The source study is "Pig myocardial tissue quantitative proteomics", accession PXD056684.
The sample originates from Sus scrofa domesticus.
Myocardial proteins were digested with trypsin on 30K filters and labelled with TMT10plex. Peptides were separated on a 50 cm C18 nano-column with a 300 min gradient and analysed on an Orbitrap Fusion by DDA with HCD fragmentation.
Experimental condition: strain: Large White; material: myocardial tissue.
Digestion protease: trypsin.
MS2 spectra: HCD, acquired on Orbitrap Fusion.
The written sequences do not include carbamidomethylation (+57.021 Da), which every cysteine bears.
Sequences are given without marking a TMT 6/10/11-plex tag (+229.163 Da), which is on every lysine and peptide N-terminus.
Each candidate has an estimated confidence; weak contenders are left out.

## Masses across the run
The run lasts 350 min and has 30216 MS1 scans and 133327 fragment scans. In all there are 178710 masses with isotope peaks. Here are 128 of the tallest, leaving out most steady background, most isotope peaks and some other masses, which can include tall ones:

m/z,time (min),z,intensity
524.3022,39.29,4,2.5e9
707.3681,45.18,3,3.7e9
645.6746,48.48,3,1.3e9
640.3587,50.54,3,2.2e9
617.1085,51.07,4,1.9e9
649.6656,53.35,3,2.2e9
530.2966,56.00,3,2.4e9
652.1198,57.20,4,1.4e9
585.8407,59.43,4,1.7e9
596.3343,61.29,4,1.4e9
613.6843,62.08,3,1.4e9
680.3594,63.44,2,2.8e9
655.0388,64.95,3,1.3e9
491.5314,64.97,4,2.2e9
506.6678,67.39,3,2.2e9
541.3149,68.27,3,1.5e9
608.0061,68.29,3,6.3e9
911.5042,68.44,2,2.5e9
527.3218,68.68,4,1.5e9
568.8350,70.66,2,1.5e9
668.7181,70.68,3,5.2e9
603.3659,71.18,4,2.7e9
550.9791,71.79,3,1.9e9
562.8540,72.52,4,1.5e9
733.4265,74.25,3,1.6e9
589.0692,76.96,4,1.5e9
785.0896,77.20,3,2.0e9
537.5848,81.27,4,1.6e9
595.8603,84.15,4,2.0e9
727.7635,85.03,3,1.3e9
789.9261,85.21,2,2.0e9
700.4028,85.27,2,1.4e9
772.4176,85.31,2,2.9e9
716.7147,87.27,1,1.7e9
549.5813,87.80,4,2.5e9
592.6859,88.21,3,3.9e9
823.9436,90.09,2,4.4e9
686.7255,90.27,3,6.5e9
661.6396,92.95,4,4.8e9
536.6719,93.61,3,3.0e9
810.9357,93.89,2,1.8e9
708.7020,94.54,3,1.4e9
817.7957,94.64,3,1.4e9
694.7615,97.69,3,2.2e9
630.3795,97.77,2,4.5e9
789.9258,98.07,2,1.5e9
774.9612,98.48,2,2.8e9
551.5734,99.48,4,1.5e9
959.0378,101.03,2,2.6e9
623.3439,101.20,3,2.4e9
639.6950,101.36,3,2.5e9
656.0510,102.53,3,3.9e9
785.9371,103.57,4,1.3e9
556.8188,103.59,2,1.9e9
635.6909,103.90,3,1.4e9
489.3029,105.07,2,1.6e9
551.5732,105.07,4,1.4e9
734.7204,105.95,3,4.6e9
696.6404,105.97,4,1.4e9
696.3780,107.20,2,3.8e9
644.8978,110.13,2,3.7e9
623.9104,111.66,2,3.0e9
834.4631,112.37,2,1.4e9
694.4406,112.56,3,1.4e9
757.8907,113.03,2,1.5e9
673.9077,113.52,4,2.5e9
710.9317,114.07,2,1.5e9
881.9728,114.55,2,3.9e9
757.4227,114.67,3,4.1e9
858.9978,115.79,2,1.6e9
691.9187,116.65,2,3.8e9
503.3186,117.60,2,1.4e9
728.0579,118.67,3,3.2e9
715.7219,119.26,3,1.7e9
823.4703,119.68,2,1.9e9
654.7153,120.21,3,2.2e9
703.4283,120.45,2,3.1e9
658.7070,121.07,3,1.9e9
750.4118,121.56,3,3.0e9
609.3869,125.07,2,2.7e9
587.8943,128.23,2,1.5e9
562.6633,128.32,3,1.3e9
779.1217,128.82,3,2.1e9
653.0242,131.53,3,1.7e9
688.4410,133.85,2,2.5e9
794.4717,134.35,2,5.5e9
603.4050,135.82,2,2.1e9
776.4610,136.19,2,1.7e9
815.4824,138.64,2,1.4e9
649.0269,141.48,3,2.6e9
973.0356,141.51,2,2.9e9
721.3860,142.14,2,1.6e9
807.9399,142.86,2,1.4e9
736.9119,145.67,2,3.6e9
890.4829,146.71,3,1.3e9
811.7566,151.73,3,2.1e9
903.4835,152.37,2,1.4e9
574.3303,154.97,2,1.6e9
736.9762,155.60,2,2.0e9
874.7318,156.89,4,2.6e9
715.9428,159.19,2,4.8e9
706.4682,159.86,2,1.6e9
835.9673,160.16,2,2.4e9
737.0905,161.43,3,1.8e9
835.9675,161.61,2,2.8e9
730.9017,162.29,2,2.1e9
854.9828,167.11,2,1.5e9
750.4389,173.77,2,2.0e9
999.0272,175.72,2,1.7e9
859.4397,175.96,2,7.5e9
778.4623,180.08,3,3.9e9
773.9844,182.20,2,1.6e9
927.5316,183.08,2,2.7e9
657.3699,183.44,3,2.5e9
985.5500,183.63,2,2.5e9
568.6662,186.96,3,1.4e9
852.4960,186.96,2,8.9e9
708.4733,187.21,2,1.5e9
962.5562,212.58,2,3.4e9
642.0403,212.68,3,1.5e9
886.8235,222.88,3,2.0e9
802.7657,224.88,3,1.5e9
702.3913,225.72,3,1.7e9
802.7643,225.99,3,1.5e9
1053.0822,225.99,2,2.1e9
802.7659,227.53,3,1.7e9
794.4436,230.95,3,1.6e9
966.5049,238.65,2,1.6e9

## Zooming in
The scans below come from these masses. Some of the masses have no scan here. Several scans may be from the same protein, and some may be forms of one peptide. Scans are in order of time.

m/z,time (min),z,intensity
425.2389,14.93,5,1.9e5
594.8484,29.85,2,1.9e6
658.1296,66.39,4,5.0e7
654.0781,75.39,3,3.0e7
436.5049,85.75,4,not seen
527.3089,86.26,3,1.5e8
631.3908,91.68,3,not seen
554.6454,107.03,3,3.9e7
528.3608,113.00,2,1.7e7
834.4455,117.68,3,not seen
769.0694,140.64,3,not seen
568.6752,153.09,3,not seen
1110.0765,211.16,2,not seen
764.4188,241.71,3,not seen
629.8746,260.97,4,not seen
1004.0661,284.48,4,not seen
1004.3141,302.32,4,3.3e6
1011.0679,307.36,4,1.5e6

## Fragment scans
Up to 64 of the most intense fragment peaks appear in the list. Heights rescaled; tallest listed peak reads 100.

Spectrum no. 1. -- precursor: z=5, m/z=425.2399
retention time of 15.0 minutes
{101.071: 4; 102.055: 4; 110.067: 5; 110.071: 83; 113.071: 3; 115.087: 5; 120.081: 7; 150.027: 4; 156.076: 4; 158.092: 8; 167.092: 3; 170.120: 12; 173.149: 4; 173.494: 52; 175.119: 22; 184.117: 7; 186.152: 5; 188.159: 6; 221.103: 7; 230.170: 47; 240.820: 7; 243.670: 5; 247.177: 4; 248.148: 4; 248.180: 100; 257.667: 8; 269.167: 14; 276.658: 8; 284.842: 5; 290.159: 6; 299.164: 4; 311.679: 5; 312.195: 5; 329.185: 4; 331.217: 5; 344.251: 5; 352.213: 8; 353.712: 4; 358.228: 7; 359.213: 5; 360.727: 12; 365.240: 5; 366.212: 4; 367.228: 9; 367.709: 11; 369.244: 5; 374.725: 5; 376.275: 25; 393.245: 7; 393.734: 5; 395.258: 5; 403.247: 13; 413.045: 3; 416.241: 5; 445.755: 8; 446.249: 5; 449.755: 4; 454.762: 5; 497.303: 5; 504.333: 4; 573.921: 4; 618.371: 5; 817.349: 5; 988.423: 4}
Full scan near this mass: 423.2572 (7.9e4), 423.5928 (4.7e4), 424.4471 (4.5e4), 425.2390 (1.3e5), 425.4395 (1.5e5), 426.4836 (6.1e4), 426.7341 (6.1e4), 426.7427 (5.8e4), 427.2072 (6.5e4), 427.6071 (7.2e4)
Putative peptide: unassigned

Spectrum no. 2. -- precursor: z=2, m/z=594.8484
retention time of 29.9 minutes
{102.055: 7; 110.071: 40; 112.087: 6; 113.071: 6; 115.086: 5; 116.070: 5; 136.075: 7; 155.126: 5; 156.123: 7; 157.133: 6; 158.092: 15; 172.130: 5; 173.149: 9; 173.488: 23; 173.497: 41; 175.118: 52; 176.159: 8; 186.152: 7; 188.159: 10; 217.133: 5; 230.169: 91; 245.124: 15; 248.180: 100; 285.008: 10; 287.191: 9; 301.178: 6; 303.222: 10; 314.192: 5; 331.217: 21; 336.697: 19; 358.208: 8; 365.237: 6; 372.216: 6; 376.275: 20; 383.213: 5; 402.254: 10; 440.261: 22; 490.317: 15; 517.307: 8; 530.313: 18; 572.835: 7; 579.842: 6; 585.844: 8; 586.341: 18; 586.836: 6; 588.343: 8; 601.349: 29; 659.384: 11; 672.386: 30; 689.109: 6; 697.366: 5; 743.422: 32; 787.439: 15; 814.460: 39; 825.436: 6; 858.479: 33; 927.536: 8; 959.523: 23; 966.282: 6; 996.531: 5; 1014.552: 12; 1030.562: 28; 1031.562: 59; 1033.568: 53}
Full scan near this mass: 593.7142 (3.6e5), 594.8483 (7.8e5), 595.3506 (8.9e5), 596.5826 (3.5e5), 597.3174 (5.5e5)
Putative peptide: TAQAAAALSR [high]
Source protein: Galactokinase (GALK1, A0A5G2QDU1)
Fragment assignments:
mz,ion
112.087,imm R-NH3
158.092,y1-NH3
175.118,y1
230.169,cleaved tag
245.124,y2-NH3
303.222,a1
331.217,b1
358.208,y3-NH3
402.254,b2
517.307,y5
530.313,b3
585.844,parent-H2O++
588.343,y6
601.349,b4
659.384,y7
672.386,b5
743.422,b6
787.439,y8
814.460,b7
858.479,y9
927.536,b8

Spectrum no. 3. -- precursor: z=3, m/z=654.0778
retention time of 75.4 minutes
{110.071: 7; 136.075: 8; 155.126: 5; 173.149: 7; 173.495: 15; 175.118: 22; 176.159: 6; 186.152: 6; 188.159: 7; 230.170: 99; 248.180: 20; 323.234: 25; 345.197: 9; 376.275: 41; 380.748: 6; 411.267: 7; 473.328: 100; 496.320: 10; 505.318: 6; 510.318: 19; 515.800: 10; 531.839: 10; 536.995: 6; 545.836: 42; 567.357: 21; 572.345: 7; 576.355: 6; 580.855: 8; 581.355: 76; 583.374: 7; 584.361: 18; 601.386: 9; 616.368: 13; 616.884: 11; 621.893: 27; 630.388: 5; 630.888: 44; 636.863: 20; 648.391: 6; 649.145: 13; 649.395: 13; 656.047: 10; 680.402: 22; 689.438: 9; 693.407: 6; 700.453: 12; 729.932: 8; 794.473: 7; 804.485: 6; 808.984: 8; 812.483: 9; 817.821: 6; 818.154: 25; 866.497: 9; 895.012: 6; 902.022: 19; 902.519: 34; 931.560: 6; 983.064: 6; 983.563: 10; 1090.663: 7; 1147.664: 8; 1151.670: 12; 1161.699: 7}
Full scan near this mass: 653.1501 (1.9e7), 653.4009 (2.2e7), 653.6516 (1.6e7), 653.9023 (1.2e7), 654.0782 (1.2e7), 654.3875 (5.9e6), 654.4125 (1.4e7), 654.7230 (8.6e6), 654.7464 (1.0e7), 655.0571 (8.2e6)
Putative peptide: FKSPTAAVVQPK [high]
Source protein: Solute carrier family 25 member 12 (SLC25A12, A0A8D1PGY1)
Fragment assignments:
mz,ion
230.170,cleaved tag
376.275,y1
411.267,b3++
473.328,y2
510.318,b5++
545.836,b6++
572.345,b7-H2O++
581.355,b7++
583.374,y3-H2O
584.361,y3-NH3
601.386,y3
630.888,b8++
700.453,y4
1090.663,b6
1161.699,b7

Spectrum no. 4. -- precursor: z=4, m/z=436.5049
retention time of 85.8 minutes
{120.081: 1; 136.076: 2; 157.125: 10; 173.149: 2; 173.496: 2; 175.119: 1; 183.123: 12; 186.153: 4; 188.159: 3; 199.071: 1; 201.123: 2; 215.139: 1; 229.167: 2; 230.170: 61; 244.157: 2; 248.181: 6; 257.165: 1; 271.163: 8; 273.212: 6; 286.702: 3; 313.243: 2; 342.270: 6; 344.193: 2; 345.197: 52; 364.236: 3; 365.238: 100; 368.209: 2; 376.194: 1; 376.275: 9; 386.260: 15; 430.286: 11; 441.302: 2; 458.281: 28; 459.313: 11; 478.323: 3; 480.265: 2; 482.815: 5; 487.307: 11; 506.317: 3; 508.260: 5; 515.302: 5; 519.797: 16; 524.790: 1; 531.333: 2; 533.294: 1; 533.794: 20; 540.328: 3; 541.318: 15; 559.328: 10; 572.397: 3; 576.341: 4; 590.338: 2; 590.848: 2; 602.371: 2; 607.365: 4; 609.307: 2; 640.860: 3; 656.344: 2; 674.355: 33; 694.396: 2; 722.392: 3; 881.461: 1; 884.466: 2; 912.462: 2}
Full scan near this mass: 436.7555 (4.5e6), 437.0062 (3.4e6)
Putative peptide: unidentified

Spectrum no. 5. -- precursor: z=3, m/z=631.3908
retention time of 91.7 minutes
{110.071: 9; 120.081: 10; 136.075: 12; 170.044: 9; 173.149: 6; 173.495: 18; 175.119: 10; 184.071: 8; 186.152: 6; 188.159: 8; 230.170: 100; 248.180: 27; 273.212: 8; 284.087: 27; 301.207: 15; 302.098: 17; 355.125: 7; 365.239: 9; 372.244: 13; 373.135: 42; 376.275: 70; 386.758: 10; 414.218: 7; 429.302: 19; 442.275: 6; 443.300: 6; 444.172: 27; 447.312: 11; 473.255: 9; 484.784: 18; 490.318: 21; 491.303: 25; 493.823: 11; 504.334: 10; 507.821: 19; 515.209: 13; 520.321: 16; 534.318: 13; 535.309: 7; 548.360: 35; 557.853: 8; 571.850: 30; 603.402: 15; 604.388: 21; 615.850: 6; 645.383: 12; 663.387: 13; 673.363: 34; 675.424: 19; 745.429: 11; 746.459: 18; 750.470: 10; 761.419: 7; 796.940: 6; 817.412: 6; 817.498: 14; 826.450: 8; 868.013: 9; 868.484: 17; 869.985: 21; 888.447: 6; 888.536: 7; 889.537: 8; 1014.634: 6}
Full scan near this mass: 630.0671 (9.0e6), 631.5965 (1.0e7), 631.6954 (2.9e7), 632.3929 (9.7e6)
Putative peptide: KQGLEQFINK [high]
Source protein: Sorting nexin-3 (SNX3, A0A4X1VF05)
Fragment assignments:
mz,ion
120.081,imm F
230.170,cleaved tag
376.275,y1
386.758,b3++
443.300,b4++
490.318,y2
507.821,b5++
571.850,b6++
603.402,y3
645.383,b7++
750.470,y4
1014.634,b5

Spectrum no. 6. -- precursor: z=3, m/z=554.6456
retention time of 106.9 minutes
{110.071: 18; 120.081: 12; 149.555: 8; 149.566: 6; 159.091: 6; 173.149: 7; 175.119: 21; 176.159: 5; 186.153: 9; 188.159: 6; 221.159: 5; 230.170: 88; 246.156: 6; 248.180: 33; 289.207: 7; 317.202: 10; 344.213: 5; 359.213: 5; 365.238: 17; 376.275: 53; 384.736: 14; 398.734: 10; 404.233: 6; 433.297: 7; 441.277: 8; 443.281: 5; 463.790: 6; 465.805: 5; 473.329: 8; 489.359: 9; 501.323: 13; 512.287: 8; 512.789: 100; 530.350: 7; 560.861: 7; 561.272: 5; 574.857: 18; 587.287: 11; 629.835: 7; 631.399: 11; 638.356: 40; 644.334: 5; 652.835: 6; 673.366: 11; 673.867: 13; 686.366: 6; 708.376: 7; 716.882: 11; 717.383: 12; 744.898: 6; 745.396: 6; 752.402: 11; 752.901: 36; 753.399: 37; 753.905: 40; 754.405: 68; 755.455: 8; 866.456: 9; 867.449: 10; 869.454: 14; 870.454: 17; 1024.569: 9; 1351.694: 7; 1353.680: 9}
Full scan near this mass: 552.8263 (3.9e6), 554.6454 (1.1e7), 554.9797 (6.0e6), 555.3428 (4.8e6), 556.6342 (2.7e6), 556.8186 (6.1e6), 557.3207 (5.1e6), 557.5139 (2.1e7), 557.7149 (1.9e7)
Putative peptide: no confident match

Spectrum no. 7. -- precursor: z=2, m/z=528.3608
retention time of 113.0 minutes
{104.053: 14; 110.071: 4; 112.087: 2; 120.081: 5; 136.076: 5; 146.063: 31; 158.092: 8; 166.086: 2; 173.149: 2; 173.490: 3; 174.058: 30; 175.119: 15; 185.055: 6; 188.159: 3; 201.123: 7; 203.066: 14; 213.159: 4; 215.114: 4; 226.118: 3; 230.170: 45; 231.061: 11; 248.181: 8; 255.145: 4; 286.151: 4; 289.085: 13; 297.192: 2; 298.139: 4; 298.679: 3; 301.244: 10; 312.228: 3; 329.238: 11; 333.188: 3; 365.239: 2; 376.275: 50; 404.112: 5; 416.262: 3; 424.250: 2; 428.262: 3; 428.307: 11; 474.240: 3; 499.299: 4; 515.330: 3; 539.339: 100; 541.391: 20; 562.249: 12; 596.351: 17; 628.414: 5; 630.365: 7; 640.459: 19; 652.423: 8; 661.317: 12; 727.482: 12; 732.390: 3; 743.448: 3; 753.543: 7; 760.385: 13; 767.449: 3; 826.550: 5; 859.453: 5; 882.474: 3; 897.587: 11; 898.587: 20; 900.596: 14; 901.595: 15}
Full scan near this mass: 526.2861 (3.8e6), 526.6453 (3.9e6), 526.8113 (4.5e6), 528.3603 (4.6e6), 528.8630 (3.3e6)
Putative peptide: VVLVLAGR [high]
Source protein: Large ribosomal subunit protein eL27 (RPL27, A1XQU5)
Fragment assignments:
mz,ion
112.087,imm R-NH3
158.092,y1-NH3
175.119,y1
215.114,y2-NH3
230.170,cleaved tag
286.151,y3-NH3
301.244,a1
329.238,b1
416.262,y4
428.307,b2
515.330,y5
541.391,b3
628.414,y6
640.459,b4
727.482,y7
753.543,b5

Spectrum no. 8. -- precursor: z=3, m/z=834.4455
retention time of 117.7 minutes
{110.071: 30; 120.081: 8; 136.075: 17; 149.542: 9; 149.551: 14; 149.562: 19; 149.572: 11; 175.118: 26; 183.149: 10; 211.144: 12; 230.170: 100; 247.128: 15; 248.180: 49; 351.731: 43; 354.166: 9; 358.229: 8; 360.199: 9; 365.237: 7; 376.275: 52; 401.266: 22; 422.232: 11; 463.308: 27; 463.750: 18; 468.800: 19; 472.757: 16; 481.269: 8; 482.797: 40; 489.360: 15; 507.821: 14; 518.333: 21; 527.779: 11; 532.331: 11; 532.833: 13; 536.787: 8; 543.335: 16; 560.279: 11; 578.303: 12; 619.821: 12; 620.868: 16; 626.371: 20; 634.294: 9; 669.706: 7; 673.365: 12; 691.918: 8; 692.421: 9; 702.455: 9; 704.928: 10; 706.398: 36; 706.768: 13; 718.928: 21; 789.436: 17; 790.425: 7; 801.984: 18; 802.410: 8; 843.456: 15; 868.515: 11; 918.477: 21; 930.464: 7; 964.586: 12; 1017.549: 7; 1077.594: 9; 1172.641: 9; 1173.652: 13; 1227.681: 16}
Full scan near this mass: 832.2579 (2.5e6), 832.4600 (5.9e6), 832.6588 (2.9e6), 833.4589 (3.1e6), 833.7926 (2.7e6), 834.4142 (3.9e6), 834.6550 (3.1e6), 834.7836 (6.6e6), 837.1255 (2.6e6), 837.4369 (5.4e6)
Putative peptide: LEAYHTQTTPLVEYYSK [high]
Source protein: Adenylate kinase 2, mitochondrial (AK2, A0A8D1JLC3)
Fragment assignments:
mz,ion
110.071,imm H
136.075,imm Y
230.170,cleaved tag
376.275,y1
422.232,b5++
463.308,y2
463.750,b6-H2O++
472.757,b6++
527.779,b7-H2O++
536.787,b7++
543.335,b3
578.303,b8-H2O++
626.371,y3
706.398,b4
789.436,y4
843.456,b5
918.477,y5
1017.549,y6
1227.681,y8

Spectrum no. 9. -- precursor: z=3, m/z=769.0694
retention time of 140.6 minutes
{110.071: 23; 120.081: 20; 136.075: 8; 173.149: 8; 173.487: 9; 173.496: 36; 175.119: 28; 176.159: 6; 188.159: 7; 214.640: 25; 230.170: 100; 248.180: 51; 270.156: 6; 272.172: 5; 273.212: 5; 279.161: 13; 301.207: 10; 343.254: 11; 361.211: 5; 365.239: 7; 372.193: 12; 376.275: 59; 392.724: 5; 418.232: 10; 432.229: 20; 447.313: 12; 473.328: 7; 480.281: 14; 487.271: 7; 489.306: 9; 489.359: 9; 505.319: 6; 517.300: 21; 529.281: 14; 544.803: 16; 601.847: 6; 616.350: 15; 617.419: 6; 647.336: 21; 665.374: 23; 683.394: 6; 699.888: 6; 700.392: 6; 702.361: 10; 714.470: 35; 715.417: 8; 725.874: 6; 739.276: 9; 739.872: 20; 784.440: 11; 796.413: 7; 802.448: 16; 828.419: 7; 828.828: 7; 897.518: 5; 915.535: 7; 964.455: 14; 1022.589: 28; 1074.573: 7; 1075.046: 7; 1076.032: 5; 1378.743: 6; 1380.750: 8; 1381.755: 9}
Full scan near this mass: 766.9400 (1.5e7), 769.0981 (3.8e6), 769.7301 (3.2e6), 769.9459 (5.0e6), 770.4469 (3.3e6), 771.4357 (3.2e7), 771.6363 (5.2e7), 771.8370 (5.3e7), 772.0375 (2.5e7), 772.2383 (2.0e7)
Putative peptide: TDGLVSLLTTSEDADEPRR selected as M+1 [fairly high]
Source protein: Galactokinase (GALK1, A0A5G2QDU1)
Fragment assignments:
mz,ion
175.119,y1
214.640,y3++
230.170,cleaved tag
270.156,y4-H2O++
279.161,y4++
372.193,y6++
616.350,b4
715.417,b5
784.440,b6-H2O
802.448,b6
897.518,b7-H2O
915.535,b7

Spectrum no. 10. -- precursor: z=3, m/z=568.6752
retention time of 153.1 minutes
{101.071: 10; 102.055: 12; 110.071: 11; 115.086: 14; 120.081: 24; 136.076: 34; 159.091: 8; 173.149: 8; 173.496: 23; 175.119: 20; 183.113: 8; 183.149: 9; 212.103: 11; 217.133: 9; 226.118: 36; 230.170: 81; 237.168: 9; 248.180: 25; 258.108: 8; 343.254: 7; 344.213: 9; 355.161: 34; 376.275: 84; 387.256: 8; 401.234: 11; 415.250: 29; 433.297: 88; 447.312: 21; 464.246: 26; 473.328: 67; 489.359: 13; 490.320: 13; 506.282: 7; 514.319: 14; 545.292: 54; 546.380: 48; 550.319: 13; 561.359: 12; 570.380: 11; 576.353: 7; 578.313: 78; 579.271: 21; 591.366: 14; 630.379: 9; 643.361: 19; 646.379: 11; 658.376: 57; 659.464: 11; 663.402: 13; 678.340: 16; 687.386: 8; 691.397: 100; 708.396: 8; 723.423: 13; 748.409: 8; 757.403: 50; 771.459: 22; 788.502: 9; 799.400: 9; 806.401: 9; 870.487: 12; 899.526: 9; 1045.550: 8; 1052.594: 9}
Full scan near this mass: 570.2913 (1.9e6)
Putative peptide: NAYLPQELLGK [high]
Source protein: Small ribosomal subunit protein mS29 (DAP3, A0A8D1I235)
Fragment assignments:
mz,ion
101.071,imm Q
102.055,imm E
136.076,imm Y
230.170,cleaved tag
344.213,b1
355.161,int PQE
376.275,y1
387.256,a2
415.250,b2
433.297,y2
546.380,y3
550.319,a3
578.313,b3
659.464,y4
663.402,a4
691.397,b4
788.502,y5
1045.550,b7
Likely co-fragmented peptide: WELLQQVDTSTR (3+, m/z 568.98): y1 175.119, y4 464.246, b2 545.292, y5 579.271, b3 658.376, y6 678.340, b4 771.459, y7 806.401

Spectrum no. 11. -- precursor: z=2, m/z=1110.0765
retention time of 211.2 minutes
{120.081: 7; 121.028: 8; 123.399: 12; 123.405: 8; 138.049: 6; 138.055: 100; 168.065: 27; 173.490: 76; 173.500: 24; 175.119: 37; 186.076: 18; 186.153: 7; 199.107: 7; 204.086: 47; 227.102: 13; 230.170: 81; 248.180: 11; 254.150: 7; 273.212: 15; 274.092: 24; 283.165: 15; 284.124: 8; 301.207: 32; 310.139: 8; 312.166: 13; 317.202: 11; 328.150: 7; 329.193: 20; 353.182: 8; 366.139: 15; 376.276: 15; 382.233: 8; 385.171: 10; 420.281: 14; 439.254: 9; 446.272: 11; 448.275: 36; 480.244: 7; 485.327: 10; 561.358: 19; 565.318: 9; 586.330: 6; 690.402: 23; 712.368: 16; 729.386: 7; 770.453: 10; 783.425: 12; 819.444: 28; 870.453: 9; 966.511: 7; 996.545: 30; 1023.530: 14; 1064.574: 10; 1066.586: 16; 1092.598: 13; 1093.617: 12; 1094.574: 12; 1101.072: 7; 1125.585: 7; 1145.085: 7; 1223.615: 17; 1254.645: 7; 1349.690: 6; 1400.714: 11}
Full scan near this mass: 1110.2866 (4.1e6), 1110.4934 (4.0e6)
Putative peptide: AFLEEFGAEPELAVSAPGR [high]
Source protein: Galactokinase (GALK1, A0A5G2QDU1)
Fragment assignments:
mz,ion
120.081,imm F
175.119,y1
230.170,cleaved tag
273.212,a1
301.207,b1
312.166,y3-NH3
329.193,y3
420.281,a2
448.275,b2
561.358,b3
586.330,y6
690.402,b4
770.453,y8
819.444,b5
966.511,b6
996.545,y10
1023.530,b7
1094.574,b8
1101.072,parent-H2O++
1125.585,y11
1223.615,b9
1400.714,y14

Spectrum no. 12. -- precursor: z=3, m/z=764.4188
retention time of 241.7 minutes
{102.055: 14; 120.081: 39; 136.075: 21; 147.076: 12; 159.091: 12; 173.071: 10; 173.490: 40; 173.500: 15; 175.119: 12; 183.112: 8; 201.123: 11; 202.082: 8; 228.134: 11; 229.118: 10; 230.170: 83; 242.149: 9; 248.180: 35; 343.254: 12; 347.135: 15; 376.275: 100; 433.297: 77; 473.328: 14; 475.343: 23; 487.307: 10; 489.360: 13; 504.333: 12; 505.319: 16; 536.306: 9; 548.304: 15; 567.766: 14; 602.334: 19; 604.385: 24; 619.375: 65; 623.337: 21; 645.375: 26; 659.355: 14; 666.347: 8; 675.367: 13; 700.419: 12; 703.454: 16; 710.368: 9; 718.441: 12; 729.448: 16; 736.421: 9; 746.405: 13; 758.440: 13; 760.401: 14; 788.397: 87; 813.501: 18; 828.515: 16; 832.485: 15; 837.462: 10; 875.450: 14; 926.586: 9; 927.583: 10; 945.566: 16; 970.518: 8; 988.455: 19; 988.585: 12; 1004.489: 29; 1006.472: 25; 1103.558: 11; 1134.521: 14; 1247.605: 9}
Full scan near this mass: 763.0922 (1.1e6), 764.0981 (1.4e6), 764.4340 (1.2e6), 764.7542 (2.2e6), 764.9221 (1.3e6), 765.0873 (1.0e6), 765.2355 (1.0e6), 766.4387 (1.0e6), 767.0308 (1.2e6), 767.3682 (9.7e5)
Putative peptide: none found

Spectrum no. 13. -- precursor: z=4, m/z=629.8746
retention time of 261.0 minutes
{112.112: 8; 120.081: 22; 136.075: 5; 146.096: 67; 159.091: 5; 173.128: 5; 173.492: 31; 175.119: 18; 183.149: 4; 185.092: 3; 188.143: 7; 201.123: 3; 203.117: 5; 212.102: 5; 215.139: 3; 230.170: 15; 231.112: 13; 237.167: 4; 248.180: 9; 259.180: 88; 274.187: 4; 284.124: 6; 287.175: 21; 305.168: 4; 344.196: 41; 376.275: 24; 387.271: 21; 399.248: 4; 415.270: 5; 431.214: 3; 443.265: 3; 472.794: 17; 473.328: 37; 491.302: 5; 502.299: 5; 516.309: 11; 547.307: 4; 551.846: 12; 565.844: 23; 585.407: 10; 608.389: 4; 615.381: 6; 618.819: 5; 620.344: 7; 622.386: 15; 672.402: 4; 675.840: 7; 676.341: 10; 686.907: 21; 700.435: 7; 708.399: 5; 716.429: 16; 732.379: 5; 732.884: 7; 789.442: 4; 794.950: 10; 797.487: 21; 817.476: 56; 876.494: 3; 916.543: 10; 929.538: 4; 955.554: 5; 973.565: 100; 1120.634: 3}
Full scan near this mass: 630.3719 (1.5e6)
Putative peptide: EKLDSVIEFSIPDALLIR [high]
Source protein: Adenylate kinase 2, mitochondrial (AK2, A0A8D1JLC3)
Fragment assignments:
mz,ion
120.081,imm F
175.119,y1
230.170,cleaved tag
399.248,y7++
472.794,b4++
516.309,b5++
565.844,b6++
585.407,y5
622.386,b7++
686.907,b8++
700.435,y6
794.950,b10-H2O++
797.487,y7

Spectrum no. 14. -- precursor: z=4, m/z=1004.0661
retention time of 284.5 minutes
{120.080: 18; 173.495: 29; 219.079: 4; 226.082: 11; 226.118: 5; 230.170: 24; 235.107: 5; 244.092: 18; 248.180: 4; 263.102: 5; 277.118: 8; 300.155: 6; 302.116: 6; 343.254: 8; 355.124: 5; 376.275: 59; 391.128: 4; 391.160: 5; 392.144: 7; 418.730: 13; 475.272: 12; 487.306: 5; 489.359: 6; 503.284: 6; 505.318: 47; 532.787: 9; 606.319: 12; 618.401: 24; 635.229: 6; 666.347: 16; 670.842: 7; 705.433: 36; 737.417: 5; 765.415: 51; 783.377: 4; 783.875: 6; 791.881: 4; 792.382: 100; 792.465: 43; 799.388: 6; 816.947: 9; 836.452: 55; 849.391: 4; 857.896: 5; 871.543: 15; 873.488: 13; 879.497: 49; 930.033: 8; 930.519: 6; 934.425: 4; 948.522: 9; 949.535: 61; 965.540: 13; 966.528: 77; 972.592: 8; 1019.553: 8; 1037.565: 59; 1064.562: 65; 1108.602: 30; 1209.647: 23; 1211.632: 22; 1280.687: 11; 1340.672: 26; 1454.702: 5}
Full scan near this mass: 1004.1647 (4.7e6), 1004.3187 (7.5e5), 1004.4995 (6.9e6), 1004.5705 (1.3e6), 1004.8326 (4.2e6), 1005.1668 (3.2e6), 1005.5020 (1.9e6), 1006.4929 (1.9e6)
Putative peptide: LLLADENGHVGGLNLLAAGAM[+15.9949]AGVPAASLVTPADVIK [fairly high]
Source protein: Solute carrier family 25 member 12 (SLC25A12, A0A8D1PGY1)
Fragment assignments:
mz,ion
230.170,cleaved tag
343.254,b1
376.275,y1
489.359,y2
816.947,b14++
871.543,y6
873.488,b15++
930.033,b16++
972.592,y7

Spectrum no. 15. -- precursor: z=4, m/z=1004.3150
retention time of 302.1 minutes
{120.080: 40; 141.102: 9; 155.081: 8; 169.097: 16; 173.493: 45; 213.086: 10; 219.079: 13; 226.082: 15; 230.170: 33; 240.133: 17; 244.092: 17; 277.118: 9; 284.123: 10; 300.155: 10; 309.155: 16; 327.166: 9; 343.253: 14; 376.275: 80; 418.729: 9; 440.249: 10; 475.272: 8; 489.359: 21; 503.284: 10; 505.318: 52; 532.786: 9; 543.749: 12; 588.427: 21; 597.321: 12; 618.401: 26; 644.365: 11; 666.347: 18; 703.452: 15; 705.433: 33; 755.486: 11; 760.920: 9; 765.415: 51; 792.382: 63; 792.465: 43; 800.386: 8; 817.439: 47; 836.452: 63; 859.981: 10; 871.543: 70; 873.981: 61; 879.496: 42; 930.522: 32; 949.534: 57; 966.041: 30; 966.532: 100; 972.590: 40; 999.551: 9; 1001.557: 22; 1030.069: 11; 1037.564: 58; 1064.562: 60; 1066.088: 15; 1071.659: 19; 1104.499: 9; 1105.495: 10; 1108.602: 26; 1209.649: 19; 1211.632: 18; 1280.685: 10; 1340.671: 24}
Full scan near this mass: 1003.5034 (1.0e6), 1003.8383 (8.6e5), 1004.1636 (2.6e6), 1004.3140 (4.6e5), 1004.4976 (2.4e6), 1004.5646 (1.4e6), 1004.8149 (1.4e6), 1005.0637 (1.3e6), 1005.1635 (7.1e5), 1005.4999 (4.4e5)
Against scan 14, this peptide measures about 1.00 Da heavier. The peaks in common include scan 14's b1, y1, y2, y6 and y7. Moved by the same mass, divided by the ion's charge: that scan's b14++ to 817.439, b15++ to 873.981, b16++ to 930.522.
Putative peptide: LLLADEN[+0.9840]GHVGGLNLLAAGAM[+15.9949]AGVPAASLVTPADVIK [medium]; else LLLADEN[+0.9840]GHVGGLNLLAAGAMAGVP[+15.9949]AASLVTPADVIK [very low]
Same sequence; the site is what is uncertain.
Source protein: Solute carrier family 25 member 12 (SLC25A12, A0A8D1PGY1)
Fragment assignments for the first candidate:
mz,ion
230.170,cleaved tag
240.133,int PAA
284.123,int PAD
300.155,int LAD
327.166,int PAAS
343.253,b1
376.275,y1
440.249,int PAASL
489.359,y2
588.427,y3
597.321,b9++
703.452,y4
755.486,b5
817.439,b14++
871.543,y6
873.981,b15++
930.522,b16++
966.041,b17++
972.590,y7
999.551,b7
1001.557,b18++
1030.069,b19++
1071.659,y8

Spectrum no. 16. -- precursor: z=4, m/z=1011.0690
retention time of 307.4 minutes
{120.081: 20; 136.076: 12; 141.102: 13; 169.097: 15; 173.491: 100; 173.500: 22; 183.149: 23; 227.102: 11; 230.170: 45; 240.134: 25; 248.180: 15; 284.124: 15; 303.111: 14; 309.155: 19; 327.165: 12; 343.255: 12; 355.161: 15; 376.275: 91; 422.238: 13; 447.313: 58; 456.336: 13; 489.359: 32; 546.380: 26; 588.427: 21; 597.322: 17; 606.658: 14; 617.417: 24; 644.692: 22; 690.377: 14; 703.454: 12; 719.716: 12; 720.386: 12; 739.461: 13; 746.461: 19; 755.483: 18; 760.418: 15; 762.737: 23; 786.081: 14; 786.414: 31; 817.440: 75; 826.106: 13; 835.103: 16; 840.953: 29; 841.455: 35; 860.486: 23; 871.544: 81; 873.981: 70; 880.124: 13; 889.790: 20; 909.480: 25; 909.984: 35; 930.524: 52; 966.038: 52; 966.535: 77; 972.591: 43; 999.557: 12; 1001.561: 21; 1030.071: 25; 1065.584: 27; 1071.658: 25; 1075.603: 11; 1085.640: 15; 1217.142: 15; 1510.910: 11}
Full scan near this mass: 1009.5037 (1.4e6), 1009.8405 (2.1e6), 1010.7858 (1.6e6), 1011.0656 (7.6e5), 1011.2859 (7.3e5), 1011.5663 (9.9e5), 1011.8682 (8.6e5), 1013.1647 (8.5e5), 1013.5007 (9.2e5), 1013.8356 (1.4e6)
Putative peptide: LLLADE[+43.9898]NGHVGGLNLLAAGAMAGVPAASLVTPADVIK [very low]
Source protein: Solute carrier family 25 member 12 (SLC25A12, A0A8D1PGY1), if the peptide is right
Fragment assignments:
mz,ion
230.170,cleaved tag
240.134,int PAA
284.124,int PAD
327.165,int PAAS
343.255,b1
376.275,y1
456.336,b2
489.359,y2
588.427,y3
703.454,y4
755.483,b5
871.544,y6
972.591,y7
1071.658,y8
1510.910,y13

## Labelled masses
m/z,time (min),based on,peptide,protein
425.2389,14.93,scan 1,unassigned,-
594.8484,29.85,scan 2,TAQAAAALSR,GALK1
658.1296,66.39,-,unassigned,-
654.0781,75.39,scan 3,FKSPTAAVVQPK,SLC25A12
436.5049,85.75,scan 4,unassigned,-
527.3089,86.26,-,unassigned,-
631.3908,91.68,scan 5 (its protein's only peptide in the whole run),KQGLEQFINK,SNX3 (rests on one peptide)
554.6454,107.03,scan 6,unassigned,-
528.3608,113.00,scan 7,VVLVLAGR,RPL27
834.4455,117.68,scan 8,LEAYHTQTTPLVEYYSK,AK2
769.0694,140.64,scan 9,TDGLVSLLTTSEDADEPRR selected as M+1,GALK1
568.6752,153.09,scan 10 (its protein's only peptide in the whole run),NAYLPQELLGK,DAP3 (rests on one peptide)
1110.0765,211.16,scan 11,AFLEEFGAEPELAVSAPGR,GALK1
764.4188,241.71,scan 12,unassigned,-
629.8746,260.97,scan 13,EKLDSVIEFSIPDALLIR,AK2
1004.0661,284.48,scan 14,LLLADENGHVGGLNLLAAGAM[+15.9949]AGVPAASLVTPADVIK,SLC25A12
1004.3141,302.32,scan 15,LLLADEN[+0.9840]GHVGGLNLLAAGAM[+15.9949]AGVPAASLVTPADVIK (site uncertain),SLC25A12
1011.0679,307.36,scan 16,LLLADE[+43.9898]NGHVGGLNLLAAGAMAGVPAASLVTPADVIK (only a guess),"SLC25A12, if the peptide is right"

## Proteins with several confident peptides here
- Scans 2, 9 and 11: 3 peptides of Galactokinase (GALK1, A0A5G2QDU1). These scans cover residues 19-37, 69-87 and 330-339 of its 414 residues.
- Scans 3, 14 and 15: 2 peptides of Solute carrier family 25 member 12 (SLC25A12, A0A8D1PGY1). These scans cover residues 549-585 and 702-713 of its 719 residues. Scan 16 may belong here too.
- Scans 8 and 13: 2 peptides of Adenylate kinase 2, mitochondrial (AK2, A0A8D1JLC3). These scans cover residues 122-139 and 189-205 of its 285 residues.